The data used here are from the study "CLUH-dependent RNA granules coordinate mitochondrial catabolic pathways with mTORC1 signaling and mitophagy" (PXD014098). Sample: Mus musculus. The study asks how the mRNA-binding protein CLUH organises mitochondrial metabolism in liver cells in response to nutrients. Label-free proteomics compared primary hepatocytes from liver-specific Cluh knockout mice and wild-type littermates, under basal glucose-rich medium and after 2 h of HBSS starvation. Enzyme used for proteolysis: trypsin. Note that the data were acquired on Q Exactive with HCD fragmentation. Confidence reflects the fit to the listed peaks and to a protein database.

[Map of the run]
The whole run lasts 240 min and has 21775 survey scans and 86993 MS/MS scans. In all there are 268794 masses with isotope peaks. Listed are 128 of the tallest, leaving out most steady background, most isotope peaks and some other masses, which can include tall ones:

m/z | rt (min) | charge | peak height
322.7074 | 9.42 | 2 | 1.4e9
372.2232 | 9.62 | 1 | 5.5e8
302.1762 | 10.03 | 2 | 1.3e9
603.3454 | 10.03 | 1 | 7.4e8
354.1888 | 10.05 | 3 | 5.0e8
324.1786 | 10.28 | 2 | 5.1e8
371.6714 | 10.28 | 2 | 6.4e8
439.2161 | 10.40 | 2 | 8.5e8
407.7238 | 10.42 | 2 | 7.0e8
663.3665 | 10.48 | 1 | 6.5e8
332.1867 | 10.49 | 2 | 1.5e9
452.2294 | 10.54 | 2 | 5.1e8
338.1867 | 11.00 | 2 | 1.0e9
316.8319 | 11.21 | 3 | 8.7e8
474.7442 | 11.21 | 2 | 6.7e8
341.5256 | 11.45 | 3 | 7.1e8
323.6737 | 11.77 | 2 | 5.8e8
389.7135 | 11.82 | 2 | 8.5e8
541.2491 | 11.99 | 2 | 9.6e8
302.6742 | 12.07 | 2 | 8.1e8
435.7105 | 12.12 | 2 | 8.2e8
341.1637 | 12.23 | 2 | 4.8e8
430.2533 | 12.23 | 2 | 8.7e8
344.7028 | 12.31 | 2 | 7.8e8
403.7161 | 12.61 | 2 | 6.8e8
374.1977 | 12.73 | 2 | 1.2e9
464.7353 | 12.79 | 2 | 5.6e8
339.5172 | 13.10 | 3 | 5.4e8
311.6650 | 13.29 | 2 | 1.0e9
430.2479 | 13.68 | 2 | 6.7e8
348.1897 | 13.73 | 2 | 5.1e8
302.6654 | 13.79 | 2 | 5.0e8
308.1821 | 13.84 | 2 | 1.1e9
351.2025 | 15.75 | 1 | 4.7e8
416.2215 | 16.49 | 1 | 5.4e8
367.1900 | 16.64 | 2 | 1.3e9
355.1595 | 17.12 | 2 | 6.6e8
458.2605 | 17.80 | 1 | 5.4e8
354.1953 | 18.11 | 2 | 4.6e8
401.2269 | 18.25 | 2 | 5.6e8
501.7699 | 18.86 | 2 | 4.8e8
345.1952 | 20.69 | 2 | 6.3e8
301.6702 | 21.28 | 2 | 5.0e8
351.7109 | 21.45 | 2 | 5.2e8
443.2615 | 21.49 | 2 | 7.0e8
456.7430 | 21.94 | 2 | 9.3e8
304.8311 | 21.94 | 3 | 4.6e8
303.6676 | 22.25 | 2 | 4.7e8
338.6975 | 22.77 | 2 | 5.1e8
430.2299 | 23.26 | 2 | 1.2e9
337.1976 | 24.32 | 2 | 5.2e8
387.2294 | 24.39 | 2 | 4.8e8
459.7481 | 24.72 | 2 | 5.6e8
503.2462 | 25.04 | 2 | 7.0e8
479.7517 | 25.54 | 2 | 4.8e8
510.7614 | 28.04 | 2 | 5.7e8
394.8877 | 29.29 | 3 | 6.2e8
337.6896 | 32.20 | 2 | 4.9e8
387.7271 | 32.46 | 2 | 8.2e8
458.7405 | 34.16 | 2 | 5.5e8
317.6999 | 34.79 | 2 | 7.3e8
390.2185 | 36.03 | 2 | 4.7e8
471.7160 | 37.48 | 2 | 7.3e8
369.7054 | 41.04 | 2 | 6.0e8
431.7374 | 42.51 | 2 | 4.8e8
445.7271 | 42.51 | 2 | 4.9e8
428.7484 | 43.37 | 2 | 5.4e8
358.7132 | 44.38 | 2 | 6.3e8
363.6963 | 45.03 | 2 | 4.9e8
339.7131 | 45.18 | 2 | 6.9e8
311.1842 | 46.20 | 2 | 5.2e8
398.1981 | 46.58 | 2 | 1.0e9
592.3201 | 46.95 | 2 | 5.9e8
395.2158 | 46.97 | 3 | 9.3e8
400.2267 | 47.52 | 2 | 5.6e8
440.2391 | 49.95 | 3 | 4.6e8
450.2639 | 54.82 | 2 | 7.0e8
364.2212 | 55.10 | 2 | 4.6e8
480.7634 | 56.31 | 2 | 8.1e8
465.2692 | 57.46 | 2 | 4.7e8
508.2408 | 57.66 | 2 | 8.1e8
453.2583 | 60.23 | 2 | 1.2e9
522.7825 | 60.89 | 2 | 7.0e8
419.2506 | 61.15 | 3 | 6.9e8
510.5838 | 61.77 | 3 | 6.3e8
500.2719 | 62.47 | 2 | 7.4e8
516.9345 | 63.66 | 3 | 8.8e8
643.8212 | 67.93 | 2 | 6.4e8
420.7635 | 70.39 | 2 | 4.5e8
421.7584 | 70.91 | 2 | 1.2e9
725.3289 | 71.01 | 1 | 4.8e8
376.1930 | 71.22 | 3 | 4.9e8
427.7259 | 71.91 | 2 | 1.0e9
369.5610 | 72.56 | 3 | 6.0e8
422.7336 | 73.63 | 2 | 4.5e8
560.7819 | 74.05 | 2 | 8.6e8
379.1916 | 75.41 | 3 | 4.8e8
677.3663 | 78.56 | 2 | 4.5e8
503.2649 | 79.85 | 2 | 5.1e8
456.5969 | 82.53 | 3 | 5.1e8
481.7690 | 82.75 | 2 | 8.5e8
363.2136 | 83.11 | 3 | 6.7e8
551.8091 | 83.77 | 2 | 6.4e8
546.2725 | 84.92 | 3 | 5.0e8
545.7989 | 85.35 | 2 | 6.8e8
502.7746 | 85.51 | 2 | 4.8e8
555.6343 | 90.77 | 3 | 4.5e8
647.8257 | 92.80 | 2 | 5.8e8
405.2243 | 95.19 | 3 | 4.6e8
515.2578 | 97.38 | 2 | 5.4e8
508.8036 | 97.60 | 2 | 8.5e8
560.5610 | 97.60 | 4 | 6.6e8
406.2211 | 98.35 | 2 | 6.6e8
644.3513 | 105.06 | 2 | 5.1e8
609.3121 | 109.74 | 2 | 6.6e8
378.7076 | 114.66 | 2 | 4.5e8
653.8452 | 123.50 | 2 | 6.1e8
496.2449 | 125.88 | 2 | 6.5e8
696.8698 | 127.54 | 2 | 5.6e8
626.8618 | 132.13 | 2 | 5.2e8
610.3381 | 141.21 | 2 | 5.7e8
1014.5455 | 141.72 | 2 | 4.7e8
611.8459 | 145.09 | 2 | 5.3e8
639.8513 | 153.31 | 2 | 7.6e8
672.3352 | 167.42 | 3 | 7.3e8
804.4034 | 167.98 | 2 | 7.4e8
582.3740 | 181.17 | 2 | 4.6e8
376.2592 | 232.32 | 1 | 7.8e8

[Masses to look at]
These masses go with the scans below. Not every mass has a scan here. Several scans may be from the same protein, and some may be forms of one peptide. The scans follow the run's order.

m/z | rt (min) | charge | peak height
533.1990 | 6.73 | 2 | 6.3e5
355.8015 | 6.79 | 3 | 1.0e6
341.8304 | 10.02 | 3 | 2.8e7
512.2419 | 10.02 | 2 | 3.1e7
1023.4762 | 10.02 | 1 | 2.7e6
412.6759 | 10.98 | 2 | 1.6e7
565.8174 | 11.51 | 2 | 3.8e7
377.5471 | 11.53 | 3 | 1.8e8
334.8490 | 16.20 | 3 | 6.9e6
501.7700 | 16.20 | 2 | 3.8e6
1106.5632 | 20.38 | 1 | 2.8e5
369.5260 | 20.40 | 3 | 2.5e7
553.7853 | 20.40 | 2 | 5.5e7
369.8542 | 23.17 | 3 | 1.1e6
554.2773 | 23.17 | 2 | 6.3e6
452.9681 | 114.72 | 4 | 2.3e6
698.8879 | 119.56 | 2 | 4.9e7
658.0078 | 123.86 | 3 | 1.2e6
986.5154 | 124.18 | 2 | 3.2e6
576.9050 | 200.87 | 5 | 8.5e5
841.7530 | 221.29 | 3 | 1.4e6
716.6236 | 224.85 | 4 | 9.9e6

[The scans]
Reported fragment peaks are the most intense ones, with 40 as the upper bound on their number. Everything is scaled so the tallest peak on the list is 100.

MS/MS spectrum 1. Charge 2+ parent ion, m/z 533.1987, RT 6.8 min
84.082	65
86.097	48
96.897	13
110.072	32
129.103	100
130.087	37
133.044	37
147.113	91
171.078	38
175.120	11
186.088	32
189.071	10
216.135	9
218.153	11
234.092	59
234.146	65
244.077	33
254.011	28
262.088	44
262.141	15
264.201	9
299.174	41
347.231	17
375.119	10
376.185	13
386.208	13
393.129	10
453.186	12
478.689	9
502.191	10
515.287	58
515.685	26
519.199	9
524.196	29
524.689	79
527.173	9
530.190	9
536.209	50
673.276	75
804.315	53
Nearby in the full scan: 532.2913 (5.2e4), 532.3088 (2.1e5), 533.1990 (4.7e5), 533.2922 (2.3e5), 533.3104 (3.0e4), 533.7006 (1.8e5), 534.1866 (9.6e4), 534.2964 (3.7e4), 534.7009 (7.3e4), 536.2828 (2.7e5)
Sequences that fit:
* C[Carbamidomethyl]TMHC[Carbamidomethyl]NDK [0.99]
Peaks accounted for:
Imm-K-17 84.082
Imm-H 110.072
y1-18 129.103
y1-17 130.087
a1 133.044
y1 147.113
a2 234.092
b2-18 244.077
b2 262.088
y2 262.141
b3-18 375.119
y3 376.185
b3 393.129
y7(2+) 453.186
a4 502.191
p-18(2+) 524.196
p-17(2+) 524.689
int(HC[Carbamidomethyl]ND) 527.173
b4 530.190
y4 536.209
y5 673.276
y6 804.315

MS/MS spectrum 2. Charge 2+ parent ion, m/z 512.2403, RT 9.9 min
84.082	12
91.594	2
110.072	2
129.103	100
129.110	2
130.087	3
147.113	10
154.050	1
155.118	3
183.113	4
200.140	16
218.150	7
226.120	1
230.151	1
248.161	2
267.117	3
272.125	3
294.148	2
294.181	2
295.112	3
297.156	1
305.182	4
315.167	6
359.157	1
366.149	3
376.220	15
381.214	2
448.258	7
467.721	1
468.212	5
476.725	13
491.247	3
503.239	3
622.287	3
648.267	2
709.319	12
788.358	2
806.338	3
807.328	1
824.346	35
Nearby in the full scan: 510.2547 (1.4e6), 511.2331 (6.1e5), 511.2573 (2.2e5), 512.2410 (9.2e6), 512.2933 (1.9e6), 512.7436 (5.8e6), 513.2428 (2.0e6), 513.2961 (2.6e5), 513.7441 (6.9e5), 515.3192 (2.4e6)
Sequences that fit:
* AKDSMDAGTK [0.90]
Peaks accounted for:
Imm-K-17 84.082
y1-18 129.103
y1-17 130.087
y1 147.113
b2-17 183.113
b2 200.140
y2-18 230.151
y2 248.161
b3-18 297.156
y3 305.182
b3 315.167
y4 376.220
y9-18(2+) 467.721
y9-17(2+) 468.212
y9(2+) 476.725
y5 491.247
p-18(2+) 503.239
y6 622.287
b6 648.267
y7 709.319
y8-18 806.338
y8-17 807.328
y8 824.346

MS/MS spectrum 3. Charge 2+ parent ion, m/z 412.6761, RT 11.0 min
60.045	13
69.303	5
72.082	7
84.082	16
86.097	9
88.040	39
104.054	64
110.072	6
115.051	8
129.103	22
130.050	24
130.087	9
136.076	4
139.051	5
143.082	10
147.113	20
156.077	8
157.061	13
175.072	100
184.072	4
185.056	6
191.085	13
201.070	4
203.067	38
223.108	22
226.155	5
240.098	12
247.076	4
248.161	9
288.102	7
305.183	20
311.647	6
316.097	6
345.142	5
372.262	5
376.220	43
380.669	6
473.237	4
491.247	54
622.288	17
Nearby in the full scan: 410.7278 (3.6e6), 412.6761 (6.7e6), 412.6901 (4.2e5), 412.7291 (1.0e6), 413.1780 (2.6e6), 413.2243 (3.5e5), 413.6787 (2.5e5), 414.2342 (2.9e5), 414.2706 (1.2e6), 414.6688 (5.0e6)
Compared with scan 2, this peptide measures about 199.13 Da lighter. The peaks in common include scan 2's y1, y2, y3, y4, y5 and y6.
Sequences that fit:
* DSMDAGTK [0.99]
Peaks accounted for:
Imm-S 60.045
Imm-K-17 84.082
a1 88.040
Imm-M 104.054
y1-18 129.103
y1-17 130.087
y1 147.113
a2 175.072
b2-18 185.056
b2 203.067
int(MD) 247.076
y2 248.161
y3 305.183
y6(2+) 311.647
b3-18 316.097
int(DAGT) 345.142
y4 376.220
y5-18 473.237
y5 491.247
y6 622.288

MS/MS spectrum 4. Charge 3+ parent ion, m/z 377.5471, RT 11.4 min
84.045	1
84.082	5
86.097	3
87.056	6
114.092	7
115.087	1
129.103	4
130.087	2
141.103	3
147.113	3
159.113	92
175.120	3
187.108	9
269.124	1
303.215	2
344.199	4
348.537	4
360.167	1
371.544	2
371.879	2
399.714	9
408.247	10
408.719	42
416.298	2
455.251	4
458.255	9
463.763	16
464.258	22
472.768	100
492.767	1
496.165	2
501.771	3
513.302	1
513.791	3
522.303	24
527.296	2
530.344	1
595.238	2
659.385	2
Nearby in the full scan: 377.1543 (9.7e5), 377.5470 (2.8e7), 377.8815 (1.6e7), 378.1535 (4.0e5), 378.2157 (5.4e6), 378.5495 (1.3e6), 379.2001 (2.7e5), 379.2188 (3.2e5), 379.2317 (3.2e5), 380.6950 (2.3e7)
Sequences that fit:
* SVERENIRK [0.99]
Peaks accounted for:
Imm-E-18 84.045
Imm-K-17 84.082
Imm-L/I 86.097
Imm-N 87.056
y1-18 129.103
y1-17 130.087
y1 147.113
a2 159.113
b2 187.108
y2 303.215
y8(3+) 348.537
p-18(3+) 371.544
p-18(3+) M+1 371.879
y6(2+) 408.247
y3 416.298
y7-18(2+) 463.763
y7-17(2+) 464.258
y7(2+) 472.768
b8(2+) 492.767
y8-18(2+) 513.302
y8-17(2+) 513.791
y8(2+) 522.303
y4 530.344
y5 659.385

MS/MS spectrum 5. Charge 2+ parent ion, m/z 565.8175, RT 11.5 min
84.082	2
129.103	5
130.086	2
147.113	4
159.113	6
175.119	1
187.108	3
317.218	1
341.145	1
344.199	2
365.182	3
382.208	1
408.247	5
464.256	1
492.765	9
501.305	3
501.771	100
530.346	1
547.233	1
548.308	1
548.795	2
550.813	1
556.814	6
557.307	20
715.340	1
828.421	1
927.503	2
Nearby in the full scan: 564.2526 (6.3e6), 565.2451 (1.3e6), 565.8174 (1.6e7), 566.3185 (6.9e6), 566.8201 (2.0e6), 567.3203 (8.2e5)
Same neutral mass as scan 4, in a different charge state and at about the same time. Recurring here: scan 4's b2, b8(2+), y1, y4 and y6(2+).
Sequences that fit:
* SVERENIRK [0.99]
Peaks accounted for:
Imm-K-17 84.082
y1-18 129.103
y1-17 130.086
y1 147.113
a2 159.113
b2 187.108
y6(2+) 408.247
y7-17(2+) 464.256
b8(2+) 492.765
y4 530.346
p-18(2+) 556.814
p-17(2+) 557.307
b6 715.340
b7 828.421
y7-17 927.503

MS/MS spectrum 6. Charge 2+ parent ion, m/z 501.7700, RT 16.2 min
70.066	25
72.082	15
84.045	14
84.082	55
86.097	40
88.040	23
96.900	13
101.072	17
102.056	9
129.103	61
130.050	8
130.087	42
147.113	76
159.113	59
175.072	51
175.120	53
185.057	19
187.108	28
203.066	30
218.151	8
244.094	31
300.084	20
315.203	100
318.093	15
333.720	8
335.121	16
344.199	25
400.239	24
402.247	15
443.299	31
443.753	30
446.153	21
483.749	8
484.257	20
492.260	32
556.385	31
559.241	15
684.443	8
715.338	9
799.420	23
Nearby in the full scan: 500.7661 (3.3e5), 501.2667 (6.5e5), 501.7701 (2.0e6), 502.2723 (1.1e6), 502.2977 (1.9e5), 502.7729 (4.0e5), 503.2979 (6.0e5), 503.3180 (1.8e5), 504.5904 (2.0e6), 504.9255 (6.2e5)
Against scan 4, this peptide measures about 128.09 Da lighter. The peaks in common include scan 4's b2. Moved by the same mass, divided by the ion's charge: scan 4's y2 to 175.120 (y1 here), y4 to 402.247 (y3 here), y6(2+) to 344.199 (y5(2+) here).
Sequences that fit:
* SVERENIR [0.95]
Peaks accounted for:
Imm-V 72.082
Imm-E-18 84.045
Imm-L/I 86.097
Imm-E 102.056
a2 159.113
y1 175.120
b2 187.108
y5(2+) 344.199
y3 402.247
b6 715.338

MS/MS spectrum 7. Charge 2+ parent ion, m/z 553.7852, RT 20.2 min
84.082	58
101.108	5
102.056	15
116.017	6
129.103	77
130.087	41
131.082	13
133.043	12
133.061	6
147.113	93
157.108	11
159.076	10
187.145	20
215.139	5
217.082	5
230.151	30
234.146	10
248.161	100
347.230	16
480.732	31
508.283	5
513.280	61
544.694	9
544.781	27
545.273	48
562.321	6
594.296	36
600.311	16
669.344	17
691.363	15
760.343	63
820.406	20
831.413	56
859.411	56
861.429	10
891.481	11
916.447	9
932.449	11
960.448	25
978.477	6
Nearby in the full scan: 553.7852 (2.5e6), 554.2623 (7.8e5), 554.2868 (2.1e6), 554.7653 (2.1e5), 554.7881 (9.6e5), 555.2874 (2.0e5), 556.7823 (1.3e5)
Sequences that fit:
* RQLDSC[Carbamidomethyl]VTK [0.99]
Peaks accounted for:
Imm-K-17 84.082
Imm-K 101.108
y1-18 129.103
y1-17 130.087
Imm-C(cam) 133.043
y1 147.113
y2-18 230.151
y2 248.161
y3 347.230
b8(2+) 480.732
b4 513.280
p-18(2+) 544.781
p-17(2+) 545.273
y5 594.296
b5 600.311
b6 760.343
a7 831.413
b7 859.411
y8-18 932.449

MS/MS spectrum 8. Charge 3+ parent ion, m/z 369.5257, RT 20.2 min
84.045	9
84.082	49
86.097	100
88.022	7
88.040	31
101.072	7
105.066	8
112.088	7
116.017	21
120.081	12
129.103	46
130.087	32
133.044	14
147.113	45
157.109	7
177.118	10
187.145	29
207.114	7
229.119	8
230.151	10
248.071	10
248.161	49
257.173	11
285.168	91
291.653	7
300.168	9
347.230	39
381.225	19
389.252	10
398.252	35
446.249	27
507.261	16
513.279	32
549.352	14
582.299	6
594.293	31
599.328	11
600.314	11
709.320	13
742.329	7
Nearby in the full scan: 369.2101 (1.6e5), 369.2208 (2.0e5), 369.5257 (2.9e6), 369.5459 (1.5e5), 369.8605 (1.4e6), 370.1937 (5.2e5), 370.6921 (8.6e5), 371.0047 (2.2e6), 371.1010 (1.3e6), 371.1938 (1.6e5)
Same neutral mass as scan 7, at another charge and at about the same time. The peaks in common include scan 7's b4, b5, y1, y2, y3 and y5.
Sequences that fit:
* RQLDSC[Carbamidomethyl]VTK [0.99]
Peaks accounted for:
Imm-Q-17 84.045
Imm-K-17 84.082
Imm-L/I 86.097
Imm-D 88.040
Imm-Q 101.072
Imm-R-17 112.088
y1-18 129.103
y1-17 130.087
Imm-C(cam) 133.044
y1 147.113
int(LD) 229.119
y2-18 230.151
int(SC[Carbamidomethyl]) 248.071
y2 248.161
a2 257.173
b2 285.168
b5-18(2+) 291.653
y3 347.230
b3-17 381.225
b3 398.252
y4 507.261
b4 513.279
b5-18 582.299
y5 594.293
b5 600.314
y6 709.320
b6-18 742.329

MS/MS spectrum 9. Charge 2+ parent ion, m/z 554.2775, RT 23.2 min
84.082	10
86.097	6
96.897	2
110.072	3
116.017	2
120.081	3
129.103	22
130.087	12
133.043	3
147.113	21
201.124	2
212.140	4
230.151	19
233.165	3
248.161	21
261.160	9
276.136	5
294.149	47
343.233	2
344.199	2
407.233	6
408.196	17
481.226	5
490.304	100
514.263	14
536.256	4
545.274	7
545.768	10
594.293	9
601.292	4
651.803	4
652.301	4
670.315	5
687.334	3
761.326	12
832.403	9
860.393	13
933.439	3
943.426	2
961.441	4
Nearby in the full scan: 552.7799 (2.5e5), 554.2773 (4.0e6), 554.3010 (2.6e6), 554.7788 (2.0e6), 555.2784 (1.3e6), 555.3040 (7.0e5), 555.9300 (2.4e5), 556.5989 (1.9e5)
Against scan 7, the neutral mass is about 0.98 Da heavier. Shared peaks include scan 7's y1, y2 and y5. Shifted by that mass, divided by the ion's charge: scan 7's b4 to 514.263, b5 to 601.292, b6 to 761.326, b7 to 860.393, b8(2+) to 481.226.
Sequences that fit:
* RQ[Deamidated]LDSC[Carbamidomethyl]VTK [0.98]
Peaks accounted for:
Imm-K-17 84.082
Imm-L/I 86.097
y1-18 129.103
y1-17 130.087
Imm-C(cam) 133.043
y1 147.113
y2-18 230.151
y2 248.161
b8(2+) 481.226
b4 514.263
p-18(2+) 545.274
p-17(2+) 545.768
y5 594.293
b5 601.292
b6 761.326
a7 832.403
b7 860.393
y8-18 933.439
b8-18 943.426
b8 961.441

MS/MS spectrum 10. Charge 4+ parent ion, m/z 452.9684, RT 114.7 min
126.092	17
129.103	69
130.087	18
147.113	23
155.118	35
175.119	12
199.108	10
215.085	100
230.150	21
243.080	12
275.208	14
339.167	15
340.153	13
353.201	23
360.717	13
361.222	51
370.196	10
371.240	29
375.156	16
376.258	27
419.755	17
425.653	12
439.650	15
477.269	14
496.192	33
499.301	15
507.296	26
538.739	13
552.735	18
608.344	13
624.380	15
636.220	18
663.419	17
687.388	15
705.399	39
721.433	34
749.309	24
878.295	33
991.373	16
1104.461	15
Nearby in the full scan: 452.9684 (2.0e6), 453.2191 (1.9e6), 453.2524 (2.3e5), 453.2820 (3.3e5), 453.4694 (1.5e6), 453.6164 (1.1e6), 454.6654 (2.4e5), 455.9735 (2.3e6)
Sequences that fit:
* C[Pyro-carbamidomethyl]VDDHMHLIPTMTKK [0.70]
Peaks accounted for:
y3(3+) 126.092
y1-18 129.103
y1-17 130.087
y1 147.113
int(PT) 199.108
a2 215.085
int(TK) 230.150
b2 243.080
y2 275.208
y6(2+) 353.201
y3 376.258
b7(2+) 439.650
b8(2+) 496.192
y4 507.296
b9(2+) 552.735
y5 608.344
y6-18 687.388
y6 705.399
b7 878.295
b8 991.373
b9 1104.461

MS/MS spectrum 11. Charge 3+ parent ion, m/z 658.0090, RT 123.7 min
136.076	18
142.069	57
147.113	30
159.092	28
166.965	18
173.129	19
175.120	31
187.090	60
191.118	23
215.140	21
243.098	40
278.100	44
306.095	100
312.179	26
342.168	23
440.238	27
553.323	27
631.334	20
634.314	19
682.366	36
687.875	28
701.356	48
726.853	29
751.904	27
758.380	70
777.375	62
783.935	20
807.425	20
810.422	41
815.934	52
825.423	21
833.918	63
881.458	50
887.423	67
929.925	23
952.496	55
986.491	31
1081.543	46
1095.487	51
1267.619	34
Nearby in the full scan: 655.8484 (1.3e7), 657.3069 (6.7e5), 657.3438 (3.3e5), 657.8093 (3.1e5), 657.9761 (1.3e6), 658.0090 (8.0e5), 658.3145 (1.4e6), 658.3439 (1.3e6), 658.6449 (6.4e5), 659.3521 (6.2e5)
Sequences that fit:
* [Acetyl]-AEVQQLRVQEAVDAM[Oxidation]VK [0.90]
Peaks accounted for:
y1 147.113
b2 243.098
b3 342.168
y11(2+) 631.334
y12(2+) 687.875
y13(2+) 751.904
y14-64(2+) 783.935
y14-17(2+) 807.425
y14(2+) 815.934

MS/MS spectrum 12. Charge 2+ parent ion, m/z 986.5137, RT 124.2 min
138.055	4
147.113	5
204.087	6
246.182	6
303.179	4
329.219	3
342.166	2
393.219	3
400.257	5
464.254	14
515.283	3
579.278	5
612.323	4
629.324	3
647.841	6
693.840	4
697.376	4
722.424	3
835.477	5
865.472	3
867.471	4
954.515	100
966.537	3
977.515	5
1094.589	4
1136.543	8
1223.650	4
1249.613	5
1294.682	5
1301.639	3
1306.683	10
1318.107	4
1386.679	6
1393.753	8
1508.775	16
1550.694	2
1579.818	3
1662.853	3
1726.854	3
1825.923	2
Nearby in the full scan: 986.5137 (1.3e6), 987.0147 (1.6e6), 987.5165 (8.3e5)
Sequences that fit:
* [Acetyl]-AEVQQLRVQEAVDAM[Oxidation]VK [0.99]
Peaks accounted for:
y1 147.113
y2 246.182
y3-64 329.219
b3 342.166
y3 393.219
y4-64 400.257
y4 464.254
y5-64 515.283
y5 579.278
b10(2+) 612.323
b11(2+) 647.841
b12(2+) 697.376
y15(2+) 865.472
b7 867.471
p-64(2+) 954.515
b8 966.537
p-18(2+) 977.515
b9 1094.589
b10 1223.650
b11 1294.682
b12 1393.753
b13 1508.775
b14 1579.818
b15-64 1662.853
b15 1726.854
b16 1825.923

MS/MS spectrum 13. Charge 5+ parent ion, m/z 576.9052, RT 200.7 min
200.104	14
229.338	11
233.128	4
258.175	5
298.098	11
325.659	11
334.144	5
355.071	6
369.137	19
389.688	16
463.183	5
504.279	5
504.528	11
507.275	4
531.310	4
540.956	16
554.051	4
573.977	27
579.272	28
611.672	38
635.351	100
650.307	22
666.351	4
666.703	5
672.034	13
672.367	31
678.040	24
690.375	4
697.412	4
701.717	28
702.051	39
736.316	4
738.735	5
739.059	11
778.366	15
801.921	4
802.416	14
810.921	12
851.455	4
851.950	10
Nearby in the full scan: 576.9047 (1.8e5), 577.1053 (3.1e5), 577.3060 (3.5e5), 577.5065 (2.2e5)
Sequences that fit:
* C[Carbamidomethyl]HAPLAQAQALVTSELERFQDRLAR [0.99]
Peaks accounted for:
int(AQ) 200.104
y4(2+) 258.175
b2 298.098
b6(2+) 325.659
b3 369.137
b7(2+) 389.688
y12(3+) 507.275
y8(2+) 531.310
y13(3+) 540.956
y14(3+) 573.977
b5 579.272
y15(3+) 611.672
y16(3+) 635.351
b6 650.307
y17(3+) 678.040
y18(3+) 701.717
y18(3+) M+1 702.051
b7 778.366
y13-18(2+) 801.921
y13-17(2+) 802.416
y13(2+) 810.921
y14-18(2+) 851.455
y14-17(2+) 851.950

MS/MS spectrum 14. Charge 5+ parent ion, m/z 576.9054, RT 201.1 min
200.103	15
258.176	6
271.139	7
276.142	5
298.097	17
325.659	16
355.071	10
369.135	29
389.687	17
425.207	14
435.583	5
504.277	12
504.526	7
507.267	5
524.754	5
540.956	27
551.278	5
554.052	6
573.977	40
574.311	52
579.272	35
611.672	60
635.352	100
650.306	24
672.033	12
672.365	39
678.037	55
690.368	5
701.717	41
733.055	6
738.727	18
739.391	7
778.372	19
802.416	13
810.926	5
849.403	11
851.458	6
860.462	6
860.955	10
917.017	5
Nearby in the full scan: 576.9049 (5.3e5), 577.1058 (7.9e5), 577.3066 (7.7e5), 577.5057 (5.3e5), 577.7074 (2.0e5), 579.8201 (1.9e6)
The same precursor as scan 13 and at about the same time. The peaks in common include that scan's y12(3+), y13(2+), y13(3+), y14(3+), y15(3+), y16(3+), y17(3+) and y18(3+).
Sequences that fit:
* C[Carbamidomethyl]HAPLAQAQALVTSELERFQDRLAR [0.99]
Peaks accounted for:
int(AQ) 200.103
y4(2+) 258.176
int(AQA) 271.139
b2 298.097
b6(2+) 325.659
b3 369.135
b7(2+) 389.687
b8(2+) 425.207
y12(3+) 507.267
b10(2+) 524.754
y13(3+) 540.956
a5 551.278
y14(3+) 573.977
y14(3+) M+1 574.311
b5 579.272
y15(3+) 611.672
y16(3+) 635.352
b6 650.306
y17(3+) 678.037
y18(3+) 701.717
b7 778.372
y13-17(2+) 802.416
y13(2+) 810.926
b8 849.403
y14-18(2+) 851.458
y14(2+) 860.462

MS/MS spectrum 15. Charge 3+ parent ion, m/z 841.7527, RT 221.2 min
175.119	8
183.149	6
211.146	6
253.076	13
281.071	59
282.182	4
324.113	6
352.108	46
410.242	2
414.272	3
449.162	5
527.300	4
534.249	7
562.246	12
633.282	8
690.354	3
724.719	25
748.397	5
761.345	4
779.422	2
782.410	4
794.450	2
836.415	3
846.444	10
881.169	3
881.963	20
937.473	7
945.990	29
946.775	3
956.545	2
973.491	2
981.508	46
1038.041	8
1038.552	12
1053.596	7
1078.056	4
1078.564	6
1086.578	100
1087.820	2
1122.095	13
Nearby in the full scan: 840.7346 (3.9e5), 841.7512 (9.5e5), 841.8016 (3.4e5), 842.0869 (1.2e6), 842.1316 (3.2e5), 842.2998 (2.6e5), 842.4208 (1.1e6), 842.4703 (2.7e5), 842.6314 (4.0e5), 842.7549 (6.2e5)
Sequences that fit:
* C[Pyro-carbamidomethyl]HAPLAQAQALVTSELERFQDR [0.40]
Peaks accounted for:
y1 175.119
int(PL-28) 183.149
int(PL) 211.146
a2 253.076
b2 281.071
int(APL) 282.182
a3 324.113
b3 352.108
int(PLAQ) 410.242
b4 449.162
a5 534.249
b5 562.246
b6 633.282
y11(2+) 690.354
y19(3+) 724.719
y20(3+) 748.397
b7 761.345
y13(2+) 782.410
y14(2+) 846.444
y15(2+) 881.963
y16-17(2+) 937.473
y16(2+) 945.990
y17(2+) 981.508
y18(2+) 1038.041
y18(2+) M+1 1038.552
y19-17(2+) 1078.056
y19-17(2+) M+1 1078.564
y19(2+) 1086.578
y20(2+) 1122.095

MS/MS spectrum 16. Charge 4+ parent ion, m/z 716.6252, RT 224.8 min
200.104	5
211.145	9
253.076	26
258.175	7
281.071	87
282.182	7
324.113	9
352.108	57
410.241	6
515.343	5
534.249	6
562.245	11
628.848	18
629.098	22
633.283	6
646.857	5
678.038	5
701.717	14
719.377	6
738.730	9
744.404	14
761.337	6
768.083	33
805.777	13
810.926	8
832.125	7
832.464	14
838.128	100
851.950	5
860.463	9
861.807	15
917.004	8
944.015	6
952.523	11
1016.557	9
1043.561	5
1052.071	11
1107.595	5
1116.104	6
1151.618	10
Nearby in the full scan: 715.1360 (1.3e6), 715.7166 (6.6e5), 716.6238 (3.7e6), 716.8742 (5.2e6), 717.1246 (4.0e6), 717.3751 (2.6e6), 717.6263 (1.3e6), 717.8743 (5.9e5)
Compared with scan 13, the neutral mass is about 17.02 Da lighter. The peaks in common include that scan's y4(2+), y13(2+), y17(3+) and y18(3+). Shifted by that mass: that scan's b5 to 562.245, b6 to 633.283, b7 to 761.337.
Sequences that fit:
* C[Pyro-carbamidomethyl]HAPLAQAQALVTSELERFQDRLAR [0.75]
Peaks accounted for:
int(AQ) 200.104
int(PL) 211.145
a2 253.076
y4(2+) 258.175
b2 281.071
int(APL) 282.182
a3 324.113
b3 352.108
int(PLAQ) 410.241
y4 515.343
a5 534.249
b5 562.245
y22(4+) 628.848
y22(4+) M+1 629.098
b6 633.283
y17(3+) 678.038
y18(3+) 701.717
y19(3+) 744.404
b7 761.337
y20(3+) 768.083
y21(3+) 805.777
y13(2+) 810.926
y22(3+) 838.128
y14-17(2+) 851.950
y14(2+) 860.463
y23(3+) 861.807
y15(2+) 917.004
y16-17(2+) 944.015
y16(2+) 952.523
y17(2+) 1016.557
y18-17(2+) 1043.561
y18(2+) 1052.071
y19-17(2+) 1107.595
y19(2+) 1116.104
y20(2+) 1151.618

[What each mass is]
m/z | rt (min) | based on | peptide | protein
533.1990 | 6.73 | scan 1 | C[Carbamidomethyl]TMHC[Carbamidomethyl]NDK | Fam136a
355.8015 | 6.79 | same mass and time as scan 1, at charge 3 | C[Carbamidomethyl]TMHC[Carbamidomethyl]NDK | Fam136a
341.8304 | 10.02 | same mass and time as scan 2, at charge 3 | AKDSMDAGTK | Fam136a
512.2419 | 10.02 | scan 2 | AKDSMDAGTK | Fam136a
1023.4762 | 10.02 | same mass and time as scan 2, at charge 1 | AKDSMDAGTK | Fam136a
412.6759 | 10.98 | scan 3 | DSMDAGTK | Fam136a
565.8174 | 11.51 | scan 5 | SVERENIRK | Fam136a
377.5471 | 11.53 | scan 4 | SVERENIRK | Fam136a
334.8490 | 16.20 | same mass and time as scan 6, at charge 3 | SVERENIR | Fam136a
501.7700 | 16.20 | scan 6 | SVERENIR | Fam136a
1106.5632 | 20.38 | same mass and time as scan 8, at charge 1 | RQLDSC[Carbamidomethyl]VTK | Fam136a
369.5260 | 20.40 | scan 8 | RQLDSC[Carbamidomethyl]VTK | Fam136a
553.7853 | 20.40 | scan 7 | RQLDSC[Carbamidomethyl]VTK | Fam136a
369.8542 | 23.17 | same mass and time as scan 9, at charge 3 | RQ[Deamidated]LDSC[Carbamidomethyl]VTK | Fam136a
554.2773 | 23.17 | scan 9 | RQ[Deamidated]LDSC[Carbamidomethyl]VTK | Fam136a
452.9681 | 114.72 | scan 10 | C[Pyro-carbamidomethyl]VDDHMHLIPTMTKK (uncertain) | Fam136a, if the peptide is right
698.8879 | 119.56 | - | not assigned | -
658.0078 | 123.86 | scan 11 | [Acetyl]-AEVQQLRVQEAVDAM[Oxidation]VK | Fam136a
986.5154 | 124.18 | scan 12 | [Acetyl]-AEVQQLRVQEAVDAM[Oxidation]VK | Fam136a
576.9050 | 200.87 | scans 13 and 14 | C[Carbamidomethyl]HAPLAQAQALVTSELERFQDRLAR | Fam136a
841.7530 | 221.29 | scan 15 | C[Pyro-carbamidomethyl]HAPLAQAQALVTSELERFQDR (only a guess) | Fam136a, if the peptide is right
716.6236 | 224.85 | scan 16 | C[Pyro-carbamidomethyl]HAPLAQAQALVTSELERFQDRLAR (uncertain) | Fam136a, if the peptide is right

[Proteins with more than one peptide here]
- Scans 1, 2, 3, 4, 5, 6, 7, 8, 9, 11, 12, 13 and 14: 8 peptides of Protein FAM136A (Fam136a, Q9CR98). These scans cover residues 2-27, 57-99 and 105-113 of its 138 residues. Scans 10, 15 and 16 may belong here too.